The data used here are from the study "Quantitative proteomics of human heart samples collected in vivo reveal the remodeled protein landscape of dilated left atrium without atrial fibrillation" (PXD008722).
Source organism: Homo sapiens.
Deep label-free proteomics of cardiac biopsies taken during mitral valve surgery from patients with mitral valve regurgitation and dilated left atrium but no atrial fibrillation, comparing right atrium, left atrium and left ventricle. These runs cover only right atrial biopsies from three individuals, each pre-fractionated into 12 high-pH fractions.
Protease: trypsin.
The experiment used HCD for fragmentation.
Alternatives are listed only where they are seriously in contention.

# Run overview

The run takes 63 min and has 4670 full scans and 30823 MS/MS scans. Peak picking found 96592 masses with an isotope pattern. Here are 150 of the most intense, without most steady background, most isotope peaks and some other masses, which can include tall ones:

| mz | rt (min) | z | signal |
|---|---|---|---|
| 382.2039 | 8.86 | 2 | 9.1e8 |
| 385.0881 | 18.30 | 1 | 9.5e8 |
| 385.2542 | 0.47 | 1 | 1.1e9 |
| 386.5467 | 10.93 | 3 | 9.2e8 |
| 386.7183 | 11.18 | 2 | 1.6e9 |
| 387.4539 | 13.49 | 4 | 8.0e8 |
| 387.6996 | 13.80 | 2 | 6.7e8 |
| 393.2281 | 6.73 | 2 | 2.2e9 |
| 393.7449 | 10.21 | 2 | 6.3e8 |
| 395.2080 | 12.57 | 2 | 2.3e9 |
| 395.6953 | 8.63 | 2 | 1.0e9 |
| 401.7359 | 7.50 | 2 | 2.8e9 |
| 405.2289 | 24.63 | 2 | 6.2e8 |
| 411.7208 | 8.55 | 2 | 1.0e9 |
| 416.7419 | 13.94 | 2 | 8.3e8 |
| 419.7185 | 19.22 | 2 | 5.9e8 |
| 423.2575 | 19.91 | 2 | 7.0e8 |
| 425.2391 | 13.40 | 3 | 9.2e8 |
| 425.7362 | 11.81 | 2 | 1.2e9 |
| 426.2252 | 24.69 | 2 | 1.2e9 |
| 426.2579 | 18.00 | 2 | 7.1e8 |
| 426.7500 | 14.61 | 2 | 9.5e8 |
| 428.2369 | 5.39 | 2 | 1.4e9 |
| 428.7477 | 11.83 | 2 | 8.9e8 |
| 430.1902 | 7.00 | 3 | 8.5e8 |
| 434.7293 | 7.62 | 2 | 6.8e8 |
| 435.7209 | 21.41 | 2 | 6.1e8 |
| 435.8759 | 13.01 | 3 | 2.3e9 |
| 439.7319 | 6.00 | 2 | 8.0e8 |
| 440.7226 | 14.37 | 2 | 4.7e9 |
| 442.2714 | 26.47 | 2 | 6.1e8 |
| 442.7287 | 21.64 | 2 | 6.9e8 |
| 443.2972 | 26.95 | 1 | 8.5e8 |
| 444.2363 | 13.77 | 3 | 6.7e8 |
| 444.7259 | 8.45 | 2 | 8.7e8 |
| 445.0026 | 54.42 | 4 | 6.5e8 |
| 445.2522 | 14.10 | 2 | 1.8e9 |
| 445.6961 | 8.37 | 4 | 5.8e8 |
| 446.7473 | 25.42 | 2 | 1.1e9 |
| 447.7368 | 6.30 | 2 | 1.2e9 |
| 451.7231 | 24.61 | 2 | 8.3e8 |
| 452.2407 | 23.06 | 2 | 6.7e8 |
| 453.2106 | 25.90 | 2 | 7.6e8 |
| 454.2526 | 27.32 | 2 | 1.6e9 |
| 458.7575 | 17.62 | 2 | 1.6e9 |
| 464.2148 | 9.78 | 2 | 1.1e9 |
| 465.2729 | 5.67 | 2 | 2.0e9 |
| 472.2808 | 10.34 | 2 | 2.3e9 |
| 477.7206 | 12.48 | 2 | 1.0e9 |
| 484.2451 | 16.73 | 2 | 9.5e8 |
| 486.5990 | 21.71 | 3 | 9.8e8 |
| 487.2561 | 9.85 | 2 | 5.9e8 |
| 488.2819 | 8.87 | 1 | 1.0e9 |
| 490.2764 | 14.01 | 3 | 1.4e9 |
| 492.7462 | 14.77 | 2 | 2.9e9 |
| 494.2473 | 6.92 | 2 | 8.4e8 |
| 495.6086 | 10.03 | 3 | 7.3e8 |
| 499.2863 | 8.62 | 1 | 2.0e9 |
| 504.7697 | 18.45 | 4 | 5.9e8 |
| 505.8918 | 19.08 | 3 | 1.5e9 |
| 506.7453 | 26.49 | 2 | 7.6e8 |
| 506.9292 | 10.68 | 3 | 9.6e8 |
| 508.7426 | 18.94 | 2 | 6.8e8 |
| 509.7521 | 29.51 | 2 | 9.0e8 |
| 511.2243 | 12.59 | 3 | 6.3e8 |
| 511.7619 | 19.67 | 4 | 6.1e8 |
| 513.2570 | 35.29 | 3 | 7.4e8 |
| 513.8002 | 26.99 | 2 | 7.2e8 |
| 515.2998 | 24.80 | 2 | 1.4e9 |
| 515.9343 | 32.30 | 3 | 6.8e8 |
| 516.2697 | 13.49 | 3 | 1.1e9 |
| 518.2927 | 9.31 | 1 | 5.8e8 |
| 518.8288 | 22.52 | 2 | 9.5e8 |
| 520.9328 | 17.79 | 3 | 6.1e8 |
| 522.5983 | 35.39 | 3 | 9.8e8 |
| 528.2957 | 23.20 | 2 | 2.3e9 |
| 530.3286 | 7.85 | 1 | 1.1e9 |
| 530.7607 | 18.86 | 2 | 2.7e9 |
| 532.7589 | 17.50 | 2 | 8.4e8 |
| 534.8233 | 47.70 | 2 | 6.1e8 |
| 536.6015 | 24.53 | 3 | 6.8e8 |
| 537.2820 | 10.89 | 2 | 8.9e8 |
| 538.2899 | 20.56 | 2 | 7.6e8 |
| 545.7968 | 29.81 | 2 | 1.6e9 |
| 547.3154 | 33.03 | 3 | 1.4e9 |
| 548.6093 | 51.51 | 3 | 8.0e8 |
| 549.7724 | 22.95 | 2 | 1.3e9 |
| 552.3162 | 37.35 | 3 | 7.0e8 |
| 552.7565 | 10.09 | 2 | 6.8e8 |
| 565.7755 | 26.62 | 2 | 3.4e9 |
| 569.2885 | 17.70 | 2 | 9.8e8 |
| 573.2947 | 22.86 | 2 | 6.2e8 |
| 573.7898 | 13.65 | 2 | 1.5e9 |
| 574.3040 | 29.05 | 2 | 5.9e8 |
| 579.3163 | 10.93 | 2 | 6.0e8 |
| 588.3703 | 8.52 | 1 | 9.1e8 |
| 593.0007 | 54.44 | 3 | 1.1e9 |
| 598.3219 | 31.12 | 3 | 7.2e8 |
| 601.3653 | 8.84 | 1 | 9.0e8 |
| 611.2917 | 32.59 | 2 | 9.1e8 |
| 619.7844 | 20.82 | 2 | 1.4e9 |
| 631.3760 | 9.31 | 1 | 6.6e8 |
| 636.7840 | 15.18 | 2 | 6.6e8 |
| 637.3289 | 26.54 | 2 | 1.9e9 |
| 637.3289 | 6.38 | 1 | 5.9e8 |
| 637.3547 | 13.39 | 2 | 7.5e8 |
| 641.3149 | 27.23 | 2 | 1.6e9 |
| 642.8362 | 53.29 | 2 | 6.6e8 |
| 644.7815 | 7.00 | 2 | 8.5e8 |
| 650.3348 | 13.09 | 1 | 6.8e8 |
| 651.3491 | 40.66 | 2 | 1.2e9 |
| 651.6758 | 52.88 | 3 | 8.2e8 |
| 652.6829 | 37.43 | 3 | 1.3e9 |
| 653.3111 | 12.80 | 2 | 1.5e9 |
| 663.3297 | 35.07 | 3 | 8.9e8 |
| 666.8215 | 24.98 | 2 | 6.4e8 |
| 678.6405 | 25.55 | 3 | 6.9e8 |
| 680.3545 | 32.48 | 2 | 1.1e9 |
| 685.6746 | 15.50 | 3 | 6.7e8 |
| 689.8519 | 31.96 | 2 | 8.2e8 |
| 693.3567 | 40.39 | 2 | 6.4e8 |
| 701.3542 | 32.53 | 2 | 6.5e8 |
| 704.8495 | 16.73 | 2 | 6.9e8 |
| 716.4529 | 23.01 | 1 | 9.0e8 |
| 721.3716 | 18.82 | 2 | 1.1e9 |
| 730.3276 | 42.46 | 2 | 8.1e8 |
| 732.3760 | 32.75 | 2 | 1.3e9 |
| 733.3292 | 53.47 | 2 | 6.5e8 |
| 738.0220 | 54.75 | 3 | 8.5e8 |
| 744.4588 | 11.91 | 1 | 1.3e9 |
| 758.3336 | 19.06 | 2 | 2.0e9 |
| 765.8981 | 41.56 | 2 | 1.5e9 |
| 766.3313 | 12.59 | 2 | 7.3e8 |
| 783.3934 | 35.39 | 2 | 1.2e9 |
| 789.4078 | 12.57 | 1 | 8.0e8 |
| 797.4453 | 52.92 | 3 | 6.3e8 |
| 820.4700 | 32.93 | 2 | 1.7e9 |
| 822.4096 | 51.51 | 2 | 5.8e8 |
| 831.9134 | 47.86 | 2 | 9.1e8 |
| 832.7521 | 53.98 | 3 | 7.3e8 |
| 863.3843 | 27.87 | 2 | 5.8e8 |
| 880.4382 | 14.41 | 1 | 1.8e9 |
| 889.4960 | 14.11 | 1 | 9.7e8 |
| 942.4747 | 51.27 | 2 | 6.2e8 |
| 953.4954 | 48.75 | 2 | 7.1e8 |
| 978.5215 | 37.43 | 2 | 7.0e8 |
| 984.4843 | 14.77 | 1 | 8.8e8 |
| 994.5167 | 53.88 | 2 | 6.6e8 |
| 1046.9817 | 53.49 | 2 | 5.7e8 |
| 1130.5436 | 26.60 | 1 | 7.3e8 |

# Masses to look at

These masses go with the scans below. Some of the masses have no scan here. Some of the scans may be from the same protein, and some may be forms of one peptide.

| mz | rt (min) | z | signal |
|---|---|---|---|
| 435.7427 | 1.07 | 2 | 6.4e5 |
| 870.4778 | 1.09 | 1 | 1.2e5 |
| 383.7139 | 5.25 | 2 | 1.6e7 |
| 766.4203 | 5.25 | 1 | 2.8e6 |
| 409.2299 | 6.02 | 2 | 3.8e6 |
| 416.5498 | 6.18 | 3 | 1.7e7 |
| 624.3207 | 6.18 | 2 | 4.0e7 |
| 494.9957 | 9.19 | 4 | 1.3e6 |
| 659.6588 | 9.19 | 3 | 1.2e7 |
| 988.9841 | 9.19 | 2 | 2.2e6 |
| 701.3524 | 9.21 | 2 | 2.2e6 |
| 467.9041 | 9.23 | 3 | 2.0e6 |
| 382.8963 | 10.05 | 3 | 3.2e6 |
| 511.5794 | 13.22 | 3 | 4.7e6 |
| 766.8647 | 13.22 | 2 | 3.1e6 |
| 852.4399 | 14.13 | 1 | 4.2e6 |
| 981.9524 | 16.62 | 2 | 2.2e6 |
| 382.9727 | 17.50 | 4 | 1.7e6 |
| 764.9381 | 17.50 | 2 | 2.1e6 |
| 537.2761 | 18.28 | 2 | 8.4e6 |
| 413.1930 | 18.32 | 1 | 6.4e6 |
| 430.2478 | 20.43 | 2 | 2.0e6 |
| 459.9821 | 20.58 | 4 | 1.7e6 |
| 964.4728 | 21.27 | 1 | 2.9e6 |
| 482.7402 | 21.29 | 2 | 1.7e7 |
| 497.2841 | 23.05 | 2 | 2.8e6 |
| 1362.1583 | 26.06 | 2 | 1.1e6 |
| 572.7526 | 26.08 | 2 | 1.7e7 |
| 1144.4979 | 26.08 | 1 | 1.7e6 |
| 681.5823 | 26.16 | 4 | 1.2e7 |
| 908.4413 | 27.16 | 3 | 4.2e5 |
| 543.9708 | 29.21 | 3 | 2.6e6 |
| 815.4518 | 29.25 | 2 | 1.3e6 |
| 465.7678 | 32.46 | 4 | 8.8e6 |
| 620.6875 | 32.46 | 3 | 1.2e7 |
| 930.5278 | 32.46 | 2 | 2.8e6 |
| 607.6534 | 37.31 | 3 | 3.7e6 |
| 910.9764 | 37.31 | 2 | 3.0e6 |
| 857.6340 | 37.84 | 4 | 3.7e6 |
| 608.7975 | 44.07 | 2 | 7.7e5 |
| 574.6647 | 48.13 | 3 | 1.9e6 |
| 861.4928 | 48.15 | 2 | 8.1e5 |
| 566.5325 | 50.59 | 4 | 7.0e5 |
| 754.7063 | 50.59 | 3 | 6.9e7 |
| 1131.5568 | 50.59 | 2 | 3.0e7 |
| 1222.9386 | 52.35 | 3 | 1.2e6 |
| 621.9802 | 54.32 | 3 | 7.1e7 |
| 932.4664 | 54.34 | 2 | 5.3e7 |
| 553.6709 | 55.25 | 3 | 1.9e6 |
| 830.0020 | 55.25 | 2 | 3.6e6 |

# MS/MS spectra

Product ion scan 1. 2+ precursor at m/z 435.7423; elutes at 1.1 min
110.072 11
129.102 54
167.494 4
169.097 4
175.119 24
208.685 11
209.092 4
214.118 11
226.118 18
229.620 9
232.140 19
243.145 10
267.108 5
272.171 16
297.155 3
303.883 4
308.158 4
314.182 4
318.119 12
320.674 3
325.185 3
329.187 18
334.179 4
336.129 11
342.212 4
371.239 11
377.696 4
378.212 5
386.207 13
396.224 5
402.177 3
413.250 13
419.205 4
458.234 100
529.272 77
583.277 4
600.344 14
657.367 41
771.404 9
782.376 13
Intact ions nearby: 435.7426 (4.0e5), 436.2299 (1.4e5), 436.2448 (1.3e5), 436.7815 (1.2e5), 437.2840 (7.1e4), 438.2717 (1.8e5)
Assignment: VNKAPEGR (very high, 99%)
Protein: Smoothelin (SMTN, P53814)
Annotation:
458.234 y4
529.272 y5
657.367 y6
175.119 y1
232.140 y2
329.187 y6(2+)
413.250 b4
386.207 y7(2+)
214.118 b2
243.145 internal NK
771.404 y7
229.620 y4(2+)
396.224 b4-NH3
314.182 internal NKA
342.212 b3
377.696 y7-NH3(2+)
169.097 internal AP
325.185 b3-NH3
320.674 y6-NH3(2+)

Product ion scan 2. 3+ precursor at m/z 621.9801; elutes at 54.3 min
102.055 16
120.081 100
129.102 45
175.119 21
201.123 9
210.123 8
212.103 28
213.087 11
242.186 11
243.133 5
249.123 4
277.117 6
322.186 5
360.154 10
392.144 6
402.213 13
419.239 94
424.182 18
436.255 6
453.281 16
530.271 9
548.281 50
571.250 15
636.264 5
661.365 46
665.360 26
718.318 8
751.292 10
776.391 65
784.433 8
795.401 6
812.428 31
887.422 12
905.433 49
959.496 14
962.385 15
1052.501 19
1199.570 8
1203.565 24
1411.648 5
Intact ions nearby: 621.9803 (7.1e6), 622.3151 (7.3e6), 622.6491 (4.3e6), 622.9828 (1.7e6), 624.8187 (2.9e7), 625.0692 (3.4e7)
Assignment: KIPNPDFFEDLEPFR (very high, 99%)
Protein: Calnexin (CANX, P27824)
Annotation:
120.081 immonium F
419.239 y3
776.391 y6
548.281 y4
905.433 y7
661.365 y5
812.428 b7
212.103 internal PN
665.360 b6
1203.565 b10
175.119 y1
1052.501 y8
424.182 internal PNPD
453.281 b4
102.055 immonium E
571.250 internal PNPDF
959.496 b8
402.213 y3-NH3
887.422 y7-H2O
213.087 internal PD
242.186 b2
360.154 internal PDF
751.292 internal PDFFED
530.271 y4-H2O
210.123 y3(2+)
784.433 a7
1199.570 y9
718.318 internal PNPDFF
795.401 b7-NH3
436.255 b4-NH3
392.144 internal FED
277.117 internal FE
243.133 internal LE
322.186 y2
1411.648 y11
636.264 internal PDFFE
249.123 internal FE-CO

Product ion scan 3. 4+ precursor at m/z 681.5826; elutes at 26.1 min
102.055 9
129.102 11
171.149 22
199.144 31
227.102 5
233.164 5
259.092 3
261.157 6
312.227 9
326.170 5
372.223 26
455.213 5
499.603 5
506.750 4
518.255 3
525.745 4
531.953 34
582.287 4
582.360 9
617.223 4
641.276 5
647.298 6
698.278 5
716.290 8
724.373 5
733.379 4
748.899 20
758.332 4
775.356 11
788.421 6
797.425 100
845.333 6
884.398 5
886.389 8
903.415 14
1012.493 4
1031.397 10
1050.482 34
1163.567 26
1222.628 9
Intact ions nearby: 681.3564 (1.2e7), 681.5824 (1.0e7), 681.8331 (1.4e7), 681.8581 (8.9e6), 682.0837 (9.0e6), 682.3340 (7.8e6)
Assignment: EC(cam)TPEVEEGVPPTSDEEKKPIPGAK (high, 90%)
Protein: Small muscular protein (SMPX, Q9UHP9)
Annotation:
797.425 y15(2+)
531.953 y15(3+)
372.223 y4
748.899 y14(2+)
129.102 y1-H2O
1031.397 b9
102.055 a1
582.360 y6
716.290 b6
788.421 y15-H2O(2+)
845.333 b7
455.213 internal PEVE
326.170 internal PEV
698.278 b6-H2O
641.276 internal PEVEEG
227.102 internal PE
499.603 y14(3+)
617.223 b5
259.092 internal EE

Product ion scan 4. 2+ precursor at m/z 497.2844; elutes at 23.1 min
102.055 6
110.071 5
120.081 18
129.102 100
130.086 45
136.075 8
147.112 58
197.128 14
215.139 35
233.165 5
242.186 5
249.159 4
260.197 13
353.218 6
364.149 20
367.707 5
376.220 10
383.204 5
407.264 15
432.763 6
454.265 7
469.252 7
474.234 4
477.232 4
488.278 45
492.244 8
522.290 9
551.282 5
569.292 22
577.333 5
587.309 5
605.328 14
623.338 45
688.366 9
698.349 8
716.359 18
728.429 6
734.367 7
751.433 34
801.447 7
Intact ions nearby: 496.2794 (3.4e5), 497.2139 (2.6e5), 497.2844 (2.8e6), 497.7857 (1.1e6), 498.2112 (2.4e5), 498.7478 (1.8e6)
Assignment: ELKTDFIK (very high, 99%)
Protein: Chloride intracellular channel protein 2 (CLIC2, O15247)
Annotation:
129.102 y1-H2O
147.112 y1
623.338 y5
130.086 y1-NH3
488.278 precursor-H2O(2+)
215.139 a2
751.433 y6
569.292 b5-H2O
364.149 internal TDF
716.359 b6-H2O
120.081 immonium F
407.264 y3
605.328 y5-H2O
260.197 y2
376.220 y6(2+)
522.290 y4
492.244 internal KTDF
454.265 b4-H2O
734.367 b6
432.763 y7(2+)
102.055 a1
353.218 b3-H2O
367.707 y6-NH3(2+)
242.186 y2-H2O
477.232 internal TDFI

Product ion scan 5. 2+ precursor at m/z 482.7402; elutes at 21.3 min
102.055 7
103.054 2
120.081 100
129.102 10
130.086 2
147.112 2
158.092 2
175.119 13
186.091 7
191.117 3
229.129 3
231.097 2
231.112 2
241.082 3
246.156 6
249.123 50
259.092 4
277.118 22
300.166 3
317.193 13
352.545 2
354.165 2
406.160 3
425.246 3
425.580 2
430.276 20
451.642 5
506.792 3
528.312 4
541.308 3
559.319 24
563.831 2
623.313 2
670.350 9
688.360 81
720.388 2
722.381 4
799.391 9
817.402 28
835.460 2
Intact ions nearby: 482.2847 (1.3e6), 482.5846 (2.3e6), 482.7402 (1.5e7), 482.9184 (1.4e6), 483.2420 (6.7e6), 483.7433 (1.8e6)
Assignment: FEEELAAR (very high, 99%)
Protein: Nucleobindin-1 (NUCB1, Q02818)
Annotation:
120.081 immonium F
688.360 y6
249.123 a2
817.402 y7
559.319 y5
277.118 b2
430.276 y4
317.193 y3
175.119 y1
670.350 y6-H2O
799.391 y7-H2O
102.055 immonium E
246.156 y2
259.092 internal EE
241.082 internal EE-H2O
300.166 y3-NH3
541.308 y5-H2O
229.129 y2-NH3
406.160 b3
158.092 y1-NH3
231.097 internal EE-CO

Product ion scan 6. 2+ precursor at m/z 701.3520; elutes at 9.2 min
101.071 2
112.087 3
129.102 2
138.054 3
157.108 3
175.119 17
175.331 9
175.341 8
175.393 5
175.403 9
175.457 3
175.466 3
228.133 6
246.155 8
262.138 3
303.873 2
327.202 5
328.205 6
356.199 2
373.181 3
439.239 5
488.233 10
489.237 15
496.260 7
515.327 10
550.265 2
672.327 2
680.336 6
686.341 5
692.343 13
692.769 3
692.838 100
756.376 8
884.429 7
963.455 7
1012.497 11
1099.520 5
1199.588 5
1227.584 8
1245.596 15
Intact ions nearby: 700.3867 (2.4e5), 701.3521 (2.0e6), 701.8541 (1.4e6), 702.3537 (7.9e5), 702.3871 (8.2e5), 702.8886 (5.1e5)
Assignment: RGGPAGPYQQSQR (very high, 99%)
Protein: Nondiscriminating glutamyl-tRNA synthetase EARS2, mitochondrial (EARS2, Q5JPH6)
Annotation:
692.838 precursor-NH3(2+)
175.119 y1
1245.596 y12
692.343 precursor-H2O(2+)
1012.497 b10
756.376 b8
1227.584 b12
496.260 b6
884.429 b9
963.455 y8
1099.520 b11
439.239 b5
1199.588 a12
157.108 y1-H2O
373.181 y3-NH3
112.087 immonium R-NH3
550.265 b11(2+)
101.071 immonium Q

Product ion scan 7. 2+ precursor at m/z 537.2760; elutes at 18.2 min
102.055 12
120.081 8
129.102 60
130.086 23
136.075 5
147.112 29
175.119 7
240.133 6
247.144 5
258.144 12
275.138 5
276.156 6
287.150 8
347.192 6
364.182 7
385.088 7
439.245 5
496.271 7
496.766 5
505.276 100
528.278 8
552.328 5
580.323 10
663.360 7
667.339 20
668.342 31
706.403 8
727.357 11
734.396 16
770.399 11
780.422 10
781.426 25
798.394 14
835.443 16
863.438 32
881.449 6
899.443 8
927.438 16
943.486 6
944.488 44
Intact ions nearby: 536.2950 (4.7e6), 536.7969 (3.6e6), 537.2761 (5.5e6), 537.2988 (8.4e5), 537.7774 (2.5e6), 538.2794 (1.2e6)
Assignment: FRYLM(ox)AEK (very high, 99%)
Protein: L-lactate dehydrogenase B chain (LDHB, P07195)
Annotation:
505.276 precursor-CH4SO(2+)
129.102 y1-H2O
863.438 b7-CH4SO
147.112 y1
130.086 y1-NH3
734.396 b6-CH4SO
927.438 b7
798.394 b6
258.144 y2-H2O
102.055 immonium E
770.399 a6
727.357 b5
580.323 b4
120.081 immonium F
287.150 b2-NH3
899.443 a7
663.360 b5-CH4SO
364.182 b5(2+)
347.192 y3
276.156 y2
439.245 a3
552.328 a4
136.075 immonium Y

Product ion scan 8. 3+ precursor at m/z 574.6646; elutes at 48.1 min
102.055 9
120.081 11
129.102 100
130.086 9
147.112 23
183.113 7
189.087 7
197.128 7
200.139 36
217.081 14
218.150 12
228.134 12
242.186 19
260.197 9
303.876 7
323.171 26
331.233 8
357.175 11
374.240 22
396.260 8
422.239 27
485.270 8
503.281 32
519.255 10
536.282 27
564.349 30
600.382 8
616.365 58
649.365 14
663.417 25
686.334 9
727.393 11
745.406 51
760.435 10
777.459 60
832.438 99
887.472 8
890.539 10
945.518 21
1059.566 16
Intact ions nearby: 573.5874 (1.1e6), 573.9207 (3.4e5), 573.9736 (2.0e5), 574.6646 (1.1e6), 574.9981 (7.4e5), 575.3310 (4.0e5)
Assignment: KLPGPAVNLSEIQ(deam)NIK (high, 95%)
Protein: Small muscular protein (SMPX, Q9UHP9)
Annotation:
129.102 y1-H2O
832.438 y7
777.459 b8
616.365 y5
745.406 y6
200.139 internal NL-CO
503.281 y4
564.349 b6
422.239 internal PGPAV
536.282 internal PGPAVN
323.171 internal PGPA
663.417 b7
147.112 y1
374.240 y3
945.518 y8
242.186 b2
1059.566 y9
217.081 internal SE
228.134 internal NL
357.175 internal IQ(deam)N
727.393 y6-H2O
760.435 b8-NH3
890.539 b9
130.086 y1-NH3
260.197 y2
102.055 immonium E
396.260 b4
485.270 y4-H2O
189.087 internal SE-CO

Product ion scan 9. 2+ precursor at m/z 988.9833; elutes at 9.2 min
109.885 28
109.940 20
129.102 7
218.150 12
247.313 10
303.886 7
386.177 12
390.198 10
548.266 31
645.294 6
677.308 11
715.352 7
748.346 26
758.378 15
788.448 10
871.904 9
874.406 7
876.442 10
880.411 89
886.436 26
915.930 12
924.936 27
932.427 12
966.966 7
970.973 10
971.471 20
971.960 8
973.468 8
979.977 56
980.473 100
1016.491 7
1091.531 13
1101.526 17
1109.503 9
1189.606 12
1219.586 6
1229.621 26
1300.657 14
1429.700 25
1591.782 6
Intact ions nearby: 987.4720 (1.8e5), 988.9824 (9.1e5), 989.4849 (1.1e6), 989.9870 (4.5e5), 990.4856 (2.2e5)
Assignment: NRDASTLQSQKAEGTGDAK (very high, 99%)
Protein: High mobility group nucleosome-binding domain-containing protein 4 (HMGN4, O00479)
Annotation:
980.473 precursor-NH3(2+)
880.411 b17(2+)
979.977 precursor-H2O(2+)
548.266 y6
1229.621 b11
886.436 b8
748.346 y8
1429.700 b13
1101.526 b10
758.378 b7
1300.657 b12
1091.531 y11
218.150 y2
386.177 b3
915.930 b18(2+)
677.308 y7
876.442 y9
390.198 y4
871.904 b17-NH3(2+)
973.468 b9
715.352 b13(2+)
129.102 y1-H2O
1591.782 y16
645.294 b6
1219.586 y12

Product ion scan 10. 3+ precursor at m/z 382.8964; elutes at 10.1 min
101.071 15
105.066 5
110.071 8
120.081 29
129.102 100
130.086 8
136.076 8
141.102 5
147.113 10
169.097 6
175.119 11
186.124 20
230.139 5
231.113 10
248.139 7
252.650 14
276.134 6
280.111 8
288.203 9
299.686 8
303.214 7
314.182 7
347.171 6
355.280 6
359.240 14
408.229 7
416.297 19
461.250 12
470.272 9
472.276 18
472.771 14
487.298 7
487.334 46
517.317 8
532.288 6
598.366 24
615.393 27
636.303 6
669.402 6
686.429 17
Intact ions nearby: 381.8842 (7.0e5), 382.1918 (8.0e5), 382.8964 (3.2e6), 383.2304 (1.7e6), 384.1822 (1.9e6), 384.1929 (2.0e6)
Assignment: GKQFAQALRK (very high, 99%)
Protein: 6-phosphofructo-2-kinase/fructose-2,6-bisphosphatase 2 (PFKFB2, O60825)
Annotation:
129.102 y1-H2O
487.334 y4
120.081 immonium F
615.393 y5
598.366 y5-NH3
186.124 b2
416.297 y3
686.429 y6
101.071 immonium Q
472.771 y8-NH3(2+)
461.250 b4
147.113 y1
130.086 y1-NH3
299.686 y5-NH3(2+)
303.214 y2
248.139 internal QF-CO
314.182 b3
532.288 b5
169.097 b2-NH3
347.171 internal QFA
669.402 y6-NH3
276.134 internal QF

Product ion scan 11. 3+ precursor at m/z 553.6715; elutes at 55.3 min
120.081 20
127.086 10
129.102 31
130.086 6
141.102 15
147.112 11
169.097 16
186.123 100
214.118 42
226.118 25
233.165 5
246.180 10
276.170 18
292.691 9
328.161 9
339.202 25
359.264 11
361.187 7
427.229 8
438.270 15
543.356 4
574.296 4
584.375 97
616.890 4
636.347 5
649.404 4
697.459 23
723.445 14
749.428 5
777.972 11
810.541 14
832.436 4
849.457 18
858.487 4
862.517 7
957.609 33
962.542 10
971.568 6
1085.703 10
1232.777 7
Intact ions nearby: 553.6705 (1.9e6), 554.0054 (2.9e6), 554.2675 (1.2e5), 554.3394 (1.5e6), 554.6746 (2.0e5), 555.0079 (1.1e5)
Assignment: NVNVFKFIIPQIVK (very high, 99%)
Protein: L-lactate dehydrogenase B chain (LDHB, P07195)
Annotation:
186.123 a2
584.375 y5
214.118 b2
957.609 y8
129.102 y1-H2O
226.118 internal PQ
339.202 internal IPQ
697.459 y6
120.081 immonium F
276.170 internal FK
849.457 b7
438.270 internal PQIV
810.541 y7
723.445 y12(2+)
359.264 y3
147.112 y1
962.542 b8
246.180 y2
1085.703 y9
292.691 y5(2+)
328.161 b3
427.229 b4
361.187 internal NVF
1232.777 y10
130.086 y1-NH3
832.436 b7-NH3
616.890 y10(2+)
543.356 y9(2+)
574.296 b5

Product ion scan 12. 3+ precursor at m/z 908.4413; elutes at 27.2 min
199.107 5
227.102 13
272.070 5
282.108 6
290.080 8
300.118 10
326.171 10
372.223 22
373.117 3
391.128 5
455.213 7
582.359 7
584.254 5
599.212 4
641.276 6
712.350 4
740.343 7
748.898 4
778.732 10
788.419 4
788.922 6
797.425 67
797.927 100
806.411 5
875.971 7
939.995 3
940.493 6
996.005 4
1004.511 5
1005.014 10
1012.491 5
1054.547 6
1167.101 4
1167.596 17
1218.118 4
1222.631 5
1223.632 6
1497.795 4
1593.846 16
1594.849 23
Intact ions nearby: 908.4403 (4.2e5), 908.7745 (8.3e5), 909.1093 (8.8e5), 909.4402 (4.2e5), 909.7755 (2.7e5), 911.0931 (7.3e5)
Same neutral mass as scan 3, in a different charge state. Recurring here: that scan's y4, y6, y14(2+) and y15(2+).
Assignment: EC(cam)TPEVEEGVPPTSDEEKKPIPGAK (high, 90%)
Protein: Small muscular protein (SMPX, Q9UHP9)
Annotation:
797.927 y15(2+) isotope
797.425 y15(2+)
1594.849 y15 isotope
372.223 y4
1593.846 y15
1005.014 y19(2+) isotope
326.171 internal PEV
290.080 b2
455.213 internal PEVE
582.359 y6
940.493 y18(2+) isotope
788.922 y15-H2O(2+) isotope
641.276 internal PEVEEG
272.070 b2-H2O
584.254 internal PEVEE
391.128 b3
1004.511 y19(2+)
748.898 y14(2+)
1167.101 y22(2+)
788.419 y15-H2O(2+)
996.005 y19-NH3(2+)
599.212 b5-H2O
373.117 b3-H2O
939.995 y18(2+)

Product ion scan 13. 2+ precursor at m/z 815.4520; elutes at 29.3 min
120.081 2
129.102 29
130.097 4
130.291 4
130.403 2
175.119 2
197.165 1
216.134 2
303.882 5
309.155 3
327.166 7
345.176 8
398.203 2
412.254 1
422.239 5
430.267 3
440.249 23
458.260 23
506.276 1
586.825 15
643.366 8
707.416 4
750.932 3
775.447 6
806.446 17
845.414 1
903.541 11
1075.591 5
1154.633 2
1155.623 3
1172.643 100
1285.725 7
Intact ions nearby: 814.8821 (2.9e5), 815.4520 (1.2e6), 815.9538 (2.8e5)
Assignment: ESKLPGDKGLVLMSR (very high, 99%)
Protein: Calnexin (CANX, P27824)
Annotation:
1172.643 y11
440.249 b4-H2O
458.260 b4
806.446 precursor-H2O(2+)
586.825 y11(2+)
903.541 y8
345.176 b3
643.366 y12(2+)
327.166 b3-H2O
1285.725 y12
775.447 y7
1075.591 y10
707.416 y13(2+)
430.267 a4
750.932 y14(2+)
1155.623 y11-NH3
1154.633 y11-H2O
398.203 internal PGDK
175.119 y1
216.134 internal SK
506.276 y4

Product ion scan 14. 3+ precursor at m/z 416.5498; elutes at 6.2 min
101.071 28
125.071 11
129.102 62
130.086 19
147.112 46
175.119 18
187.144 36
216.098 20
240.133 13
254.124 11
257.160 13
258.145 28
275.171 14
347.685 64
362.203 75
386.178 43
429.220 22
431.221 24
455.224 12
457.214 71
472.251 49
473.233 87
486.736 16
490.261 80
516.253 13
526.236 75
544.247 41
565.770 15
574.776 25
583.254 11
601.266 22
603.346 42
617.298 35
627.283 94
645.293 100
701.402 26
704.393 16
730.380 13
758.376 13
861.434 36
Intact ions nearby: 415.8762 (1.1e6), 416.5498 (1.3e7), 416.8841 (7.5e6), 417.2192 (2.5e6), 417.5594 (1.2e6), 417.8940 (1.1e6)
Compared with scan 9, this peptide measures about 729.32 Da lighter. Recurring here: that scan's b3, b6 and b7. Shifted by that mass: that scan's y9 to 147.112 (y1 here), y11 to 362.203 (y3 here), y12 to 490.261 (y4 here).
Assignment: NRDASTLQSQK (very high, 99%)
Protein: High mobility group nucleosome-binding domain-containing protein 4 (HMGN4, O00479)
Annotation:
645.293 b6
627.283 b6-H2O
473.233 y4-NH3
490.261 y4
362.203 y3
526.236 b5-H2O
457.214 b4
129.102 y1-H2O
472.251 y4-H2O
147.112 y1
386.178 b3
603.346 y5
544.247 b5
617.298 a6
258.145 y2-NH3
101.071 immonium Q
429.220 a4
216.098 internal QS
130.086 y1-NH3
704.393 y6
275.171 y2
516.253 a5
730.380 a7
257.160 y2-H2O
758.376 b7
254.124 b2-NH3

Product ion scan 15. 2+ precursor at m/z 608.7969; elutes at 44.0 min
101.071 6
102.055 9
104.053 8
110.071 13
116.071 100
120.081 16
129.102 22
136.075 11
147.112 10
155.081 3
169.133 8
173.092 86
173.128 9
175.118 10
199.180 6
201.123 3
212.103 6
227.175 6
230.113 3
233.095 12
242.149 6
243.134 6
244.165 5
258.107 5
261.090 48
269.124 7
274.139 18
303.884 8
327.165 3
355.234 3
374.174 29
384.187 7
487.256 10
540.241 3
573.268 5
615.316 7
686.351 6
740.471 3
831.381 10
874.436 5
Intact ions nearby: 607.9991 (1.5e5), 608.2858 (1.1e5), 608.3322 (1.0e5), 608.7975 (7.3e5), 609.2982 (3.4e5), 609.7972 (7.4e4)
Assignment: MELLQAEGATGP (very high, 99%)
Protein: Isoform 5 of Myotonin-protein kinase (DMPK, Q09013-10)
Annotation:
116.071 y1
173.092 y2
261.090 b2
374.174 b3
274.139 y3
233.095 a2
487.256 b4
102.055 immonium E
104.053 immonium M
384.187 y5-H2O
615.316 b5
212.103 internal GAT-H2O
227.175 internal LL
242.149 internal LQ
101.071 immonium Q
686.351 b6
199.180 internal LL-CO
243.134 internal EL
258.107 internal AEG
327.165 y4-H2O
155.081 y2-H2O
355.234 internal LLQ
230.113 internal GAT

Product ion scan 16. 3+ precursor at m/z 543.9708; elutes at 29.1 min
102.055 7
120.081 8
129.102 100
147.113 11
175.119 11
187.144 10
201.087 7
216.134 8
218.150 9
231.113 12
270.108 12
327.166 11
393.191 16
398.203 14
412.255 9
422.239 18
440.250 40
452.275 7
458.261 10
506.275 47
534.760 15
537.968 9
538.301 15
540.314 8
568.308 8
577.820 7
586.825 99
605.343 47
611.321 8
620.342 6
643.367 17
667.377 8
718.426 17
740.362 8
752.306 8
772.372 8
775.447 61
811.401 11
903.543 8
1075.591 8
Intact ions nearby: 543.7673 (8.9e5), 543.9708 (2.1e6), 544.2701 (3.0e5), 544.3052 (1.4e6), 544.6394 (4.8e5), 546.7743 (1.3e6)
The same neutral mass as scan 13, in a different charge state and at about the same time. The peaks in common include that scan's b4, y1, y4, y7, y8, y10, y11(2+) and y12(2+).
Assignment: ESKLPGDKGLVLMSR (very high, 99%)
Protein: Calnexin (CANX, P27824)
Annotation:
586.825 y11(2+)
775.447 y7
506.275 y4
605.343 y5
440.250 b4-H2O
718.426 y6
643.367 y12(2+)
393.191 y3
538.301 y10(2+)
398.203 internal PGDK
270.108 internal PGD
175.119 y1
327.166 b3-H2O
458.261 b4
537.968 precursor-H2O(3+)
1075.591 y10
568.308 internal PGDKGL
903.543 y8
216.134 internal SK
102.055 a1
577.820 y11-H2O(2+)
452.275 y8(2+)

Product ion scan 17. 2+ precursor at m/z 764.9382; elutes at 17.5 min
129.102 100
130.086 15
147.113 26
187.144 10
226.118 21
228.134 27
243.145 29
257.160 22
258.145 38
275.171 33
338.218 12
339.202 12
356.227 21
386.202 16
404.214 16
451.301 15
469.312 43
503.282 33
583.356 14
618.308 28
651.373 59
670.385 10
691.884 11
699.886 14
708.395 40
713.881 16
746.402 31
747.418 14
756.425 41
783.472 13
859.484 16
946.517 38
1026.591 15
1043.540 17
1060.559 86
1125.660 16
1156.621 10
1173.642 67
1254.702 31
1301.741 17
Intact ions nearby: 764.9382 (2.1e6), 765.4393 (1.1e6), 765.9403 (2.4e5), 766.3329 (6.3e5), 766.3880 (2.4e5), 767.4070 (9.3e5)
Assignment: INKLNSIKDVEQK (very high, 99%)
Protein: ATP-binding cassette sub-family E member 1 (ABCE1, P61221)
Annotation:
129.102 y1-H2O
1060.559 y9
1173.642 y10
651.373 y11(2+)
469.312 b4
756.425 precursor-NH3(2+)
708.395 y12(2+)
258.145 y2-NH3
946.517 y8
503.282 y4
275.171 y2
746.402 y6
1254.702 b11
243.145 internal NK
618.308 y5
228.134 b2
147.113 y1
257.160 y2-H2O
356.227 b3
1043.540 y9-NH3
1301.741 y11
386.202 y3-H2O
404.214 y3
1125.660 b10
859.484 y7
451.301 b4-H2O
130.086 y1-NH3
1026.591 b9
699.886 y12-NH3(2+)
583.356 b5
783.472 b7
339.202 b3-NH3
338.218 b3-H2O
691.884 b12(2+)
1156.621 y10-NH3
670.385 b6

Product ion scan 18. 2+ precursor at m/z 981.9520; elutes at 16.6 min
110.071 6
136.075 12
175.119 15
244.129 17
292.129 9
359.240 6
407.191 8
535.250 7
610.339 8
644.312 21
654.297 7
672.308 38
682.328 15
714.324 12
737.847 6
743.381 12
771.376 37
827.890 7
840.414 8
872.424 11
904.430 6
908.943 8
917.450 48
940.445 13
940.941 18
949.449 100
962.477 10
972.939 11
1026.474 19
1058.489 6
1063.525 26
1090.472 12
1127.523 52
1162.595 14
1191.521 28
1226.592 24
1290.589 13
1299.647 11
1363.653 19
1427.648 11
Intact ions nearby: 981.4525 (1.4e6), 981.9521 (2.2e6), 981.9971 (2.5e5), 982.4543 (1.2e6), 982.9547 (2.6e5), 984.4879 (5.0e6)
Assignment: none found

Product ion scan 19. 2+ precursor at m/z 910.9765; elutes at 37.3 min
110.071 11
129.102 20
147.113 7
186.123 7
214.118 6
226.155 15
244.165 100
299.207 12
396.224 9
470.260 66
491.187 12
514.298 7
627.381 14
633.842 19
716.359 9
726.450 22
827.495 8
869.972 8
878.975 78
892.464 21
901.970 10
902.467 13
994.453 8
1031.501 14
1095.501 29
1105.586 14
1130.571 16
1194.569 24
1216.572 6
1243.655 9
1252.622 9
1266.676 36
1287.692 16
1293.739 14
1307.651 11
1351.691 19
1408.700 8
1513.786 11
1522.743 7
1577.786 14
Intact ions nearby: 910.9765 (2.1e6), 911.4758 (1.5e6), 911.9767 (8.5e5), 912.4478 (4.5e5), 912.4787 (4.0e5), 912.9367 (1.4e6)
Assignment: KGINTLVTYDM(ox)VPEPK (very high, 99%)
Protein: Cytochrome c oxidase subunit 5A, mitochondrial (COX5A, P20674)
Annotation:
244.165 y2
878.975 precursor-CH4SO(2+)
470.260 y4
1095.501 y9
1194.569 y10
726.450 b7
129.102 y1-H2O
1351.691 b12
1287.692 b12-CH4SO
1130.571 y10-CH4SO
226.155 y2-H2O
1577.786 b14
627.381 b6
1105.586 b10
1031.501 y9-CH4SO
902.467 precursor-NH3(2+)
299.207 b3
1307.651 y11
1513.786 b14-CH4SO
901.970 precursor-H2O(2+)
716.359 y6
1252.622 b11
1243.655 y11-CH4SO
396.224 b4-NH3
827.495 b8
994.453 y8
1408.700 y12
186.123 b2
147.113 y1
514.298 b5
1522.743 y13

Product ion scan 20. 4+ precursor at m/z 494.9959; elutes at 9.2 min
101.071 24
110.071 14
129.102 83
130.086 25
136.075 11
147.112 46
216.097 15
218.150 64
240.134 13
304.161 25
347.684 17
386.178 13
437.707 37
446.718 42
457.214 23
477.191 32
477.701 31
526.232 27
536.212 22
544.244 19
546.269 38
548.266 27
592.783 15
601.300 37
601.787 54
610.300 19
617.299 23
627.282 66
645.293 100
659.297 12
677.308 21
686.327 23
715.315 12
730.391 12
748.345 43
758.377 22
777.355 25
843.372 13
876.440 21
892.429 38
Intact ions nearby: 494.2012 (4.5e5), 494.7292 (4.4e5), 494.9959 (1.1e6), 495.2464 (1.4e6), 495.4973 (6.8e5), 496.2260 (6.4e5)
The same neutral mass as scan 9, at another charge and at about the same time. Recurring here: scan 9's b3, b6, b7, y2, y6, y7, y8 and y9.
Assignment: NRDASTLQSQKAEGTGDAK (very high, 99%)
Protein: High mobility group nucleosome-binding domain-containing protein 4 (HMGN4, O00479)
Annotation:
645.293 b6
129.102 y1-H2O
627.282 b6-H2O
218.150 y2
601.787 y12-NH3(2+)
147.112 y1
748.345 y8
546.269 y11(2+)
548.266 y6
526.232 b5-H2O
130.086 y1-NH3
101.071 immonium Q
457.214 b4
617.299 a6
758.377 b7
677.308 y7
876.440 y9
544.244 b5
610.300 y12(2+)
216.097 internal QS
386.178 b3
659.297 y7-H2O

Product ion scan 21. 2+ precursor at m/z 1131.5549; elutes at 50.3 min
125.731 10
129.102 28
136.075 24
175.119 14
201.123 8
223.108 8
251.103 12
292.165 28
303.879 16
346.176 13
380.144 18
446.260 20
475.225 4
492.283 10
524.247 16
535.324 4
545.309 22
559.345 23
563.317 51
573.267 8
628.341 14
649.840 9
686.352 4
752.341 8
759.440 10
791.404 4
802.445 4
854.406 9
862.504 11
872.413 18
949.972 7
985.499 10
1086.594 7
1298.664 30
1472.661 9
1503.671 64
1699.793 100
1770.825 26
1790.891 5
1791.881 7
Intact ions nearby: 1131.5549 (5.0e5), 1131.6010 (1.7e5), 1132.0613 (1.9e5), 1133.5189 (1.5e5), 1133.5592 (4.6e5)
Assignment: VTYKAPVPTGEVYFADSFDR (high, 90%)
Protein: Calnexin (CANX, P27824)
Annotation:
1699.793 y15
1503.671 y13
563.317 b5
292.165 internal YK
1770.825 y16
136.075 immonium Y
545.309 b5-H2O
524.247 y4
175.119 y1
346.176 b3-H2O
492.283 b4
759.440 b7
752.341 y13(2+)
201.123 b2
949.972 y17(2+)
535.324 a5

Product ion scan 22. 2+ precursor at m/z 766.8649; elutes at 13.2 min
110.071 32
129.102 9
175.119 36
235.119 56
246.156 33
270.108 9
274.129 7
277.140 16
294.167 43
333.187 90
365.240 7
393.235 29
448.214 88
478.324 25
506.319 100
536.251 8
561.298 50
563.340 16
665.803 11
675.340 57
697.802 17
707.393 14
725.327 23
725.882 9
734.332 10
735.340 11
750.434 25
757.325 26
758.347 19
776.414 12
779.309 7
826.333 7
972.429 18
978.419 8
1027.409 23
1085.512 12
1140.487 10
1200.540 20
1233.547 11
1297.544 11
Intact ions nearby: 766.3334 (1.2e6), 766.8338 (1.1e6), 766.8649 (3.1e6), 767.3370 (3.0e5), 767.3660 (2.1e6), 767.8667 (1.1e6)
Assignment: HRVIGSGC(triox)NLDSAR (high, 90%)
Protein: L-lactate dehydrogenase B chain (LDHB, P07195)
Annotation:
506.319 b4
333.187 y3
448.214 y4
675.340 y6
561.298 y5
294.167 b2
175.119 y1
246.156 y2
110.071 immonium H
393.235 b3
478.324 a4
1027.409 y10
1200.540 b11
758.347 precursor-NH3(2+)
972.429 b9
277.140 b2-NH3
563.340 b5
707.393 b7
1085.512 b10
1140.487 y11
826.333 y7
365.240 a3

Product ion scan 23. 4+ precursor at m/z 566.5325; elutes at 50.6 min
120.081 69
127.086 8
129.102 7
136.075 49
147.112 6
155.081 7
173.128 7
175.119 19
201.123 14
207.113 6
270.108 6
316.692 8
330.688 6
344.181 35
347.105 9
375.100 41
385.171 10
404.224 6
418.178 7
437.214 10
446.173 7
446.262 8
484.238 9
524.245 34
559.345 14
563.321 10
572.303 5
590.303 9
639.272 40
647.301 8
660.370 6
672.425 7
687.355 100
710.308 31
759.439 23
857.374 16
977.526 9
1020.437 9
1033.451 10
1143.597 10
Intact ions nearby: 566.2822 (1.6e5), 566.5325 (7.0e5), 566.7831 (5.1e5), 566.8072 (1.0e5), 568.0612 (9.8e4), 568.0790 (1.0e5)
Assignment: VTYKAPVPTGEVYFADSFDR picked at isotope +1 (very high, 99%)
Protein: Calnexin (CANX, P27824)
Annotation:
120.081 immonium F
136.075 immonium Y
639.272 y5
524.245 y4
710.308 y6
759.439 b7
175.119 y1
857.374 y7
201.123 b2
1143.597 b11
385.171 internal PTGE
437.214 y3
563.321 b5
1020.437 y8
484.238 internal PTGEV
647.301 internal PTGEVY
173.128 a2
660.370 b6
330.688 b6(2+)
572.303 b11(2+)

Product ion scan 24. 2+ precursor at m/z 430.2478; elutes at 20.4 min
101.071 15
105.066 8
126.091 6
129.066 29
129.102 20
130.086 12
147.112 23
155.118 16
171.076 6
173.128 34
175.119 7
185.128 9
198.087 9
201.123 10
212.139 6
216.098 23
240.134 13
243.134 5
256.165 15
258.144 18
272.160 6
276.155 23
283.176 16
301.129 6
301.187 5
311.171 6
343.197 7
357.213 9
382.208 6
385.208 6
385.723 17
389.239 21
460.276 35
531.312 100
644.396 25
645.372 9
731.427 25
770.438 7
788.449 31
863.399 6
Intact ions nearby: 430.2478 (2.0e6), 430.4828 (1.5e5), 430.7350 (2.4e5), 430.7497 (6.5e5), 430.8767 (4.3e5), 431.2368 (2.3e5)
Assignment: AGSLAALEK (very high, 99%)
Protein: Smoothelin (SMTN, P53814)
Annotation:
531.312 y5
460.276 y4
173.128 internal SL-CO
788.449 y8
129.066 b2
731.427 y7
644.396 y6
216.098 b3
147.112 y1
276.155 y2
389.239 y3
129.102 y1-H2O
258.144 y2-H2O
385.723 y8-H2O(2+)
256.165 internal LAA
101.071 a2
130.086 y1-NH3
201.123 internal SL
198.087 b3-H2O
185.128 internal LA
357.213 y7-H2O(2+)
343.197 internal SLAA
770.438 y8-H2O
385.208 internal AALE
382.208 b5-H2O
311.171 b4-H2O
272.160 internal SLA
243.134 internal LE

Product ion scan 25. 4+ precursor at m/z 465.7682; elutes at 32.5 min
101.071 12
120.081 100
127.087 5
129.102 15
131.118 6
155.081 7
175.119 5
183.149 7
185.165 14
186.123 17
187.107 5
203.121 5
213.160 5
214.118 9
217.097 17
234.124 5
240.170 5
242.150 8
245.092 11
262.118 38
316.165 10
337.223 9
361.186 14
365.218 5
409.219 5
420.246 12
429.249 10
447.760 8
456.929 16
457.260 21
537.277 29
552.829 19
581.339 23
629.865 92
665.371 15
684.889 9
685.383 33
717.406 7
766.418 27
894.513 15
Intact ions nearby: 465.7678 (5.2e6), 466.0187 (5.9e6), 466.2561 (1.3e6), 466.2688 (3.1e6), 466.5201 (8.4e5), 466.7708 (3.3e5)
Assignment: FNVIQPGPIKTKGAFSR (very high, 99%)
Protein: 2,4-dienoyl-CoA reductase [(3E)-enoyl-CoA-producing], mitochondrial (DECR1, Q16698)
Annotation:
120.081 immonium F
629.865 y12(2+)
262.118 b2
685.383 y13-NH3(2+)
537.277 y5
766.418 y7
581.339 y11(2+)
552.829 y10(2+)
186.123 internal KG
894.513 y8
665.371 y6
185.165 internal VI-CO
361.186 b3
101.071 immonium Q
420.246 y12(3+)
245.092 b2-NH3
214.118 internal NV
684.889 y13-H2O(2+)
242.150 internal IQ
447.760 y8(2+)
155.081 internal PG
365.218 internal PGPI
175.119 y1
213.160 internal VI
127.087 internal PG-CO
409.219 y3
234.124 a2

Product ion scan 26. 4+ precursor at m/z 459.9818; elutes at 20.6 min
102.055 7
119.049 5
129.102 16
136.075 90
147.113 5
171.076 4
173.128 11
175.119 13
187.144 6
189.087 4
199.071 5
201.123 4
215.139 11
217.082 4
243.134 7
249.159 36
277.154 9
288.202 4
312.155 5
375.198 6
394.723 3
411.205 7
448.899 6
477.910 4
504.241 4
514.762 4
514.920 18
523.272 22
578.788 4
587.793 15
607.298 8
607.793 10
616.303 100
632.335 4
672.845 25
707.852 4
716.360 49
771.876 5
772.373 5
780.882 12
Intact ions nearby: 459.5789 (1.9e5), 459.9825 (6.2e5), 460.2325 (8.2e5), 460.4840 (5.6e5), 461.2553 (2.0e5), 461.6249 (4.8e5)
Assignment: YLESLGEEQRKEAER (very high, 99%)
Protein: Nucleobindin-1 (NUCB1, Q02818)
Annotation:
616.303 y10(2+)
136.075 immonium Y
716.360 y12(2+)
249.159 a2
672.845 y11(2+)
523.272 y8(2+)
587.793 y9(2+)
175.119 y1
780.882 y13(2+)
173.128 internal SL-CO
215.139 internal LE-CO
607.793 y10-NH3(2+)
277.154 b2
607.298 y10-H2O(2+)
102.055 immonium E
243.134 internal LE
411.205 y10(3+)
375.198 y3
448.899 y11(3+)
772.373 y13-NH3(2+)
199.071 internal ES-H2O
771.876 y13-H2O(2+)
217.082 internal ES
707.852 y12-NH3(2+)
201.123 internal SL
477.910 y12(3+)
189.087 internal ES-CO
632.335 y5
578.788 y9-H2O(2+)
514.762 y8-NH3(2+)
504.241 y4
394.723 y6(2+)

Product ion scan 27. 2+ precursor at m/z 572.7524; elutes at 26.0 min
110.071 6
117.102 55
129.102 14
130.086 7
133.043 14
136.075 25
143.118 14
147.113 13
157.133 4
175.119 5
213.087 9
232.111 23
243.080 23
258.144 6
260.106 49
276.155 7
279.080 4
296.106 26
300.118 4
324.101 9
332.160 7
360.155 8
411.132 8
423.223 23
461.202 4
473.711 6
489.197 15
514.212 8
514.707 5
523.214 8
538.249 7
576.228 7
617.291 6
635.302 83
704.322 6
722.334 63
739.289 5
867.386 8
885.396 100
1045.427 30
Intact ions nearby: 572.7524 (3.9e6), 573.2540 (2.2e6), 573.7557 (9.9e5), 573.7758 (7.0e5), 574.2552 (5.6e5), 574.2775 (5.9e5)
Assignment: VC(cam)YSPDFEK (very high, 99%)
Protein: Glutathione S-transferase Mu 4 (GSTM4, Q03013)
Annotation:
885.396 y7
635.302 y5
722.334 y6
260.106 b2
1045.427 y8
296.106 internal C(cam)Y-CO
136.075 immonium Y
423.223 y3
232.111 a2
489.197 internal PDFE
129.102 y1-H2O
133.043 immonium C(cam)
147.113 y1
213.087 internal PD
324.101 internal C(cam)Y
514.212 y8-H2O(2+)
411.132 internal C(cam)YS
867.386 y7-H2O
523.214 y8(2+)
360.155 internal PDF
276.155 y2
130.086 y1-NH3
538.249 y4
258.144 y2-H2O
704.322 y6-H2O
617.291 y5-H2O
514.707 y8-NH3(2+)
300.118 internal SPD

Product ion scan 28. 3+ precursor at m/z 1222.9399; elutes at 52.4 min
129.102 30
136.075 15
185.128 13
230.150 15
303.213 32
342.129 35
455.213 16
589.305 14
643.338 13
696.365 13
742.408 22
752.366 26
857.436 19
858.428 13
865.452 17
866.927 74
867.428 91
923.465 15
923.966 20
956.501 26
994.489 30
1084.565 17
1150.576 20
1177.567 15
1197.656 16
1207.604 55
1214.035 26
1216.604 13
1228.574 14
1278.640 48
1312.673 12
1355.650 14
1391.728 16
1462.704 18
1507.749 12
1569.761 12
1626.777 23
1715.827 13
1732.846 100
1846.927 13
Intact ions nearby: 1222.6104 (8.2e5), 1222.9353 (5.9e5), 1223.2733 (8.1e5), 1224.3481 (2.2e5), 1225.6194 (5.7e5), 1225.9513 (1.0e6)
Assignment: IATKNDVDVQIDQESYLPEDIAGGVEIYNGDRK picked at isotope +2 (high, 90%) or IATKNDVDVQIDQ(deam)ESYLPEDIAGGVEIYNGDRK picked at isotope +1 (very low, 10%)
Either deamidation, or the instrument picked a heavier isotope.
Protein: V-type proton ATPase subunit E 1 (ATP6V1E1, P36543)
Annotation, assuming the first:
1732.846 y16
867.428 y16(2+) isotope
866.927 y16(2+)
1207.604 y11
1278.640 y12
342.129 internal PED
303.213 y2
129.102 y1-H2O
994.489 y8
956.501 b9
752.366 y6
742.408 b7
923.966 y17(2+) isotope
1150.576 y10
857.436 b8
865.452 y7
1084.565 b10
455.213 internal LPED
1197.656 b11
1391.728 y13
136.075 immonium Y
923.465 y17(2+)
230.150 internal TK
589.305 y5
643.338 b6
1216.604 precursor-NH3(3+)
696.365 y13(2+)
185.128 b2
1715.827 y16-NH3
1312.673 b12
1569.761 b14

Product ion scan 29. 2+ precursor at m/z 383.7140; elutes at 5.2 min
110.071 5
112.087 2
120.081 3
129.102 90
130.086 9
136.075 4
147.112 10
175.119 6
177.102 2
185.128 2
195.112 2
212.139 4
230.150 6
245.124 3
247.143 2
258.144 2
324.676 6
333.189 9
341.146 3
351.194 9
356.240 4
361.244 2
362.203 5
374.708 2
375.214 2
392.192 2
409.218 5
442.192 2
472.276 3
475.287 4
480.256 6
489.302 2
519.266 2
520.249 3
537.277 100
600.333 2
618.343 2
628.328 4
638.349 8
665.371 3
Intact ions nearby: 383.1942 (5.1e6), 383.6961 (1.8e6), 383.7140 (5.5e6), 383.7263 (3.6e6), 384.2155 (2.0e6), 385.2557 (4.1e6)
Compared with scan 25, the neutral mass is about 1093.63 Da lighter. The peaks in common include scan 25's y1, y3, y5 and y6.
Assignment: TKGAFSR (very high, 98%)
Protein: 2,4-dienoyl-CoA reductase [(3E)-enoyl-CoA-producing], mitochondrial (DECR1, Q16698)
Annotation:
537.277 y5
333.189 y6(2+)
175.119 y1
230.150 b2
480.256 y4
324.676 y6-NH3(2+)
409.218 y3
212.139 b2-H2O
245.124 y2-NH3
665.371 y6
120.081 immonium F
520.249 y5-NH3
392.192 y3-NH3
519.266 y5-H2O
112.087 immonium R-NH3
374.708 precursor-H2O(2+)

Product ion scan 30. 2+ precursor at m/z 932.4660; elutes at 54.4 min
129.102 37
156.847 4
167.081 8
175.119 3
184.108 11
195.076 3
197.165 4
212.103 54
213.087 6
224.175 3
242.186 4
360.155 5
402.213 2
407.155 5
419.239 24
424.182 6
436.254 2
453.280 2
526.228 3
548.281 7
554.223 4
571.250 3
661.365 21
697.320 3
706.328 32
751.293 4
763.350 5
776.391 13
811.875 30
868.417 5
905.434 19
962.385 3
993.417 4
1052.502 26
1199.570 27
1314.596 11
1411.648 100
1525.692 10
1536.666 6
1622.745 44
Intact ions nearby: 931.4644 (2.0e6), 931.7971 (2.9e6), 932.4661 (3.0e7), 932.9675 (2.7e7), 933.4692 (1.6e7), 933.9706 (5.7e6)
The same neutral mass as scan 2, at another charge and at about the same time. Shared peaks include that scan's y3, y4, y5, y6, y7, y8, y9 and y11.
Assignment: KIPNPDFFEDLEPFR (very high, 99%)
Protein: Calnexin (CANX, P27824)
Annotation:
1411.648 y11
212.103 internal PN
1622.745 y13
706.328 y11(2+)
811.875 y13(2+)
1199.570 y9
1052.502 y8
419.239 y3
661.365 y5
905.434 y7
776.391 y6
1314.596 y10
184.108 internal PN-CO
1525.692 y12
548.281 y4
213.087 internal PD
424.182 internal FFE
360.155 internal PDF
868.417 y14(2+)
763.350 y12(2+)
242.186 b2
751.293 internal PDFFED
175.119 y1
224.175 b2-H2O
571.250 internal PNPDF
697.320 y11-H2O(2+)
402.213 y3-NH3
453.280 b4
436.254 b4-NH3

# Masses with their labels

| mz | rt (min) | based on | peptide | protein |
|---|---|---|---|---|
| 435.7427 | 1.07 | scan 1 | VNKAPEGR | SMTN |
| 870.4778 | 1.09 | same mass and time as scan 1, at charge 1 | VNKAPEGR | SMTN |
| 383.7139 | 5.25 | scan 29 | TKGAFSR | DECR1 |
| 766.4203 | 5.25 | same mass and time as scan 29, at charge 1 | TKGAFSR | DECR1 |
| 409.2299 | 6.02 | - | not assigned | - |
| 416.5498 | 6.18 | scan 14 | NRDASTLQSQK | HMGN4 |
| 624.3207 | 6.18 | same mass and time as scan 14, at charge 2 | NRDASTLQSQK | HMGN4 |
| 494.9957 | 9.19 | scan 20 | NRDASTLQSQKAEGTGDAK | HMGN4 |
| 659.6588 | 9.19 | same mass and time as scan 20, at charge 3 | NRDASTLQSQKAEGTGDAK | HMGN4 |
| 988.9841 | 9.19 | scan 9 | NRDASTLQSQKAEGTGDAK | HMGN4 |
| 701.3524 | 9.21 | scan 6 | RGGPAGPYQQSQR | EARS2 |
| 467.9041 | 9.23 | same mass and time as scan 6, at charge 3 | RGGPAGPYQQSQR | EARS2 |
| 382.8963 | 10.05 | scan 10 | GKQFAQALRK | PFKFB2 |
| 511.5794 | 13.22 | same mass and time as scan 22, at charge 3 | HRVIGSGC(triox)NLDSAR | LDHB |
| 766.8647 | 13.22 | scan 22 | HRVIGSGC(triox)NLDSAR | LDHB |
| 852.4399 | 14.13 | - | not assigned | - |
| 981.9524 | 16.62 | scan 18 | not assigned | - |
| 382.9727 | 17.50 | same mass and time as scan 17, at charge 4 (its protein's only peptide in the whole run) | INKLNSIKDVEQK | ABCE1 (rests on one peptide) |
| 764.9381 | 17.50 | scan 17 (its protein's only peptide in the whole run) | INKLNSIKDVEQK | ABCE1 (rests on one peptide) |
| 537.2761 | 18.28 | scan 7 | FRYLM(ox)AEK | LDHB |
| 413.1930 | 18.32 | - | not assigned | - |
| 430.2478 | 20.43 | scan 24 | AGSLAALEK | SMTN |
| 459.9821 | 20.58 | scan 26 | YLESLGEEQRKEAER | NUCB1 |
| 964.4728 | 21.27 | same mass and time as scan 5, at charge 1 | FEEELAAR | NUCB1 |
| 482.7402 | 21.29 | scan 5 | FEEELAAR | NUCB1 |
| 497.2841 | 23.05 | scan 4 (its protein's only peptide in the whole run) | ELKTDFIK | CLIC2 (rests on one peptide) |
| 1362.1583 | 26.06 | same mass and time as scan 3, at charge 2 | EC(cam)TPEVEEGVPPTSDEEKKPIPGAK | SMPX |
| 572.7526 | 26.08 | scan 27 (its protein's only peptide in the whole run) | VC(cam)YSPDFEK | GSTM4 (rests on one peptide) |
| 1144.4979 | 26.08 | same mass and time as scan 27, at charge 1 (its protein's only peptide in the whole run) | VC(cam)YSPDFEK | GSTM4 (rests on one peptide) |
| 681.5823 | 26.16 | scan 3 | EC(cam)TPEVEEGVPPTSDEEKKPIPGAK | SMPX |
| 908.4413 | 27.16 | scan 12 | EC(cam)TPEVEEGVPPTSDEEKKPIPGAK | SMPX |
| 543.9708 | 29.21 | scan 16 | ESKLPGDKGLVLMSR | CANX |
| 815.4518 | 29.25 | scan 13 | ESKLPGDKGLVLMSR | CANX |
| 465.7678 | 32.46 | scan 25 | FNVIQPGPIKTKGAFSR | DECR1 |
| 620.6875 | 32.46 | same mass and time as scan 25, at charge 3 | FNVIQPGPIKTKGAFSR | DECR1 |
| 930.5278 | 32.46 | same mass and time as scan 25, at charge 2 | FNVIQPGPIKTKGAFSR | DECR1 |
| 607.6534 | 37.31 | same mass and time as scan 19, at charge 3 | KGINTLVTYDM(ox)VPEPK | COX5A |
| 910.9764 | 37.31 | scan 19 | KGINTLVTYDM(ox)VPEPK | COX5A |
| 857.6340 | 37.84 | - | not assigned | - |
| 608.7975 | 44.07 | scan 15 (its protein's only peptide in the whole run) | MELLQAEGATGP | DMPK (rests on one peptide) |
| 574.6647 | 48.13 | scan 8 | KLPGPAVNLSEIQ(deam)NIK | SMPX |
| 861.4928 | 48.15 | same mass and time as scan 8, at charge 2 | KLPGPAVNLSEIQ(deam)NIK | SMPX |
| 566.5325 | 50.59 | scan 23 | VTYKAPVPTGEVYFADSFDR picked at isotope +1 | CANX |
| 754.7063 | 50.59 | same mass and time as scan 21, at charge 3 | VTYKAPVPTGEVYFADSFDR | CANX |
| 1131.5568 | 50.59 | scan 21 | VTYKAPVPTGEVYFADSFDR | CANX |
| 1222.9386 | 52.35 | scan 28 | IATKNDVDVQIDQESYLPEDIAGGVEIYNGDRK picked at isotope +2 | ATP6V1E1 |
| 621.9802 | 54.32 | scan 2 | KIPNPDFFEDLEPFR | CANX |
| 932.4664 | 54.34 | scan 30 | KIPNPDFFEDLEPFR | CANX |
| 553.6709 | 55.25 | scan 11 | NVNVFKFIIPQIVK | LDHB |
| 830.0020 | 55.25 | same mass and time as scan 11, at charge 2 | NVNVFKFIIPQIVK | LDHB |

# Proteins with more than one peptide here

- Scans 1 and 24: 2 peptides of Smoothelin (SMTN, P53814). These scans cover residues 568-575 and 732-740 of its 917 residues.
- Scans 2, 13, 16, 21, 23 and 30: 3 peptides of Calnexin (CANX, P27824). These scans cover residues 58-77, 111-125 and 401-415 of its 592 residues.
- Scans 3, 8 and 12: 2 peptides of Small muscular protein (SMPX, Q9UHP9). These scans cover residues 37-77 of its 88 residues.
- Scans 5 and 26: 2 peptides of Nucleobindin-1 (NUCB1, Q02818). These scans cover residues 190-204 and 350-357 of its 461 residues.
- Scans 7, 11 and 22: 3 peptides of L-lactate dehydrogenase B chain (LDHB, P07195). These scans cover residues 114-127 and 157-178 of its 334 residues.
- Scans 9, 14 and 20: 2 peptides of High mobility group nucleosome-binding domain-containing protein 4 (HMGN4, O00479). These scans cover residues 72-90 of its 90 residues.
- Scans 25 and 29: 2 peptides of 2,4-dienoyl-CoA reductase [(3E)-enoyl-CoA-producing], mitochondrial (DECR1, Q16698). These scans cover residues 235-251 of its 335 residues.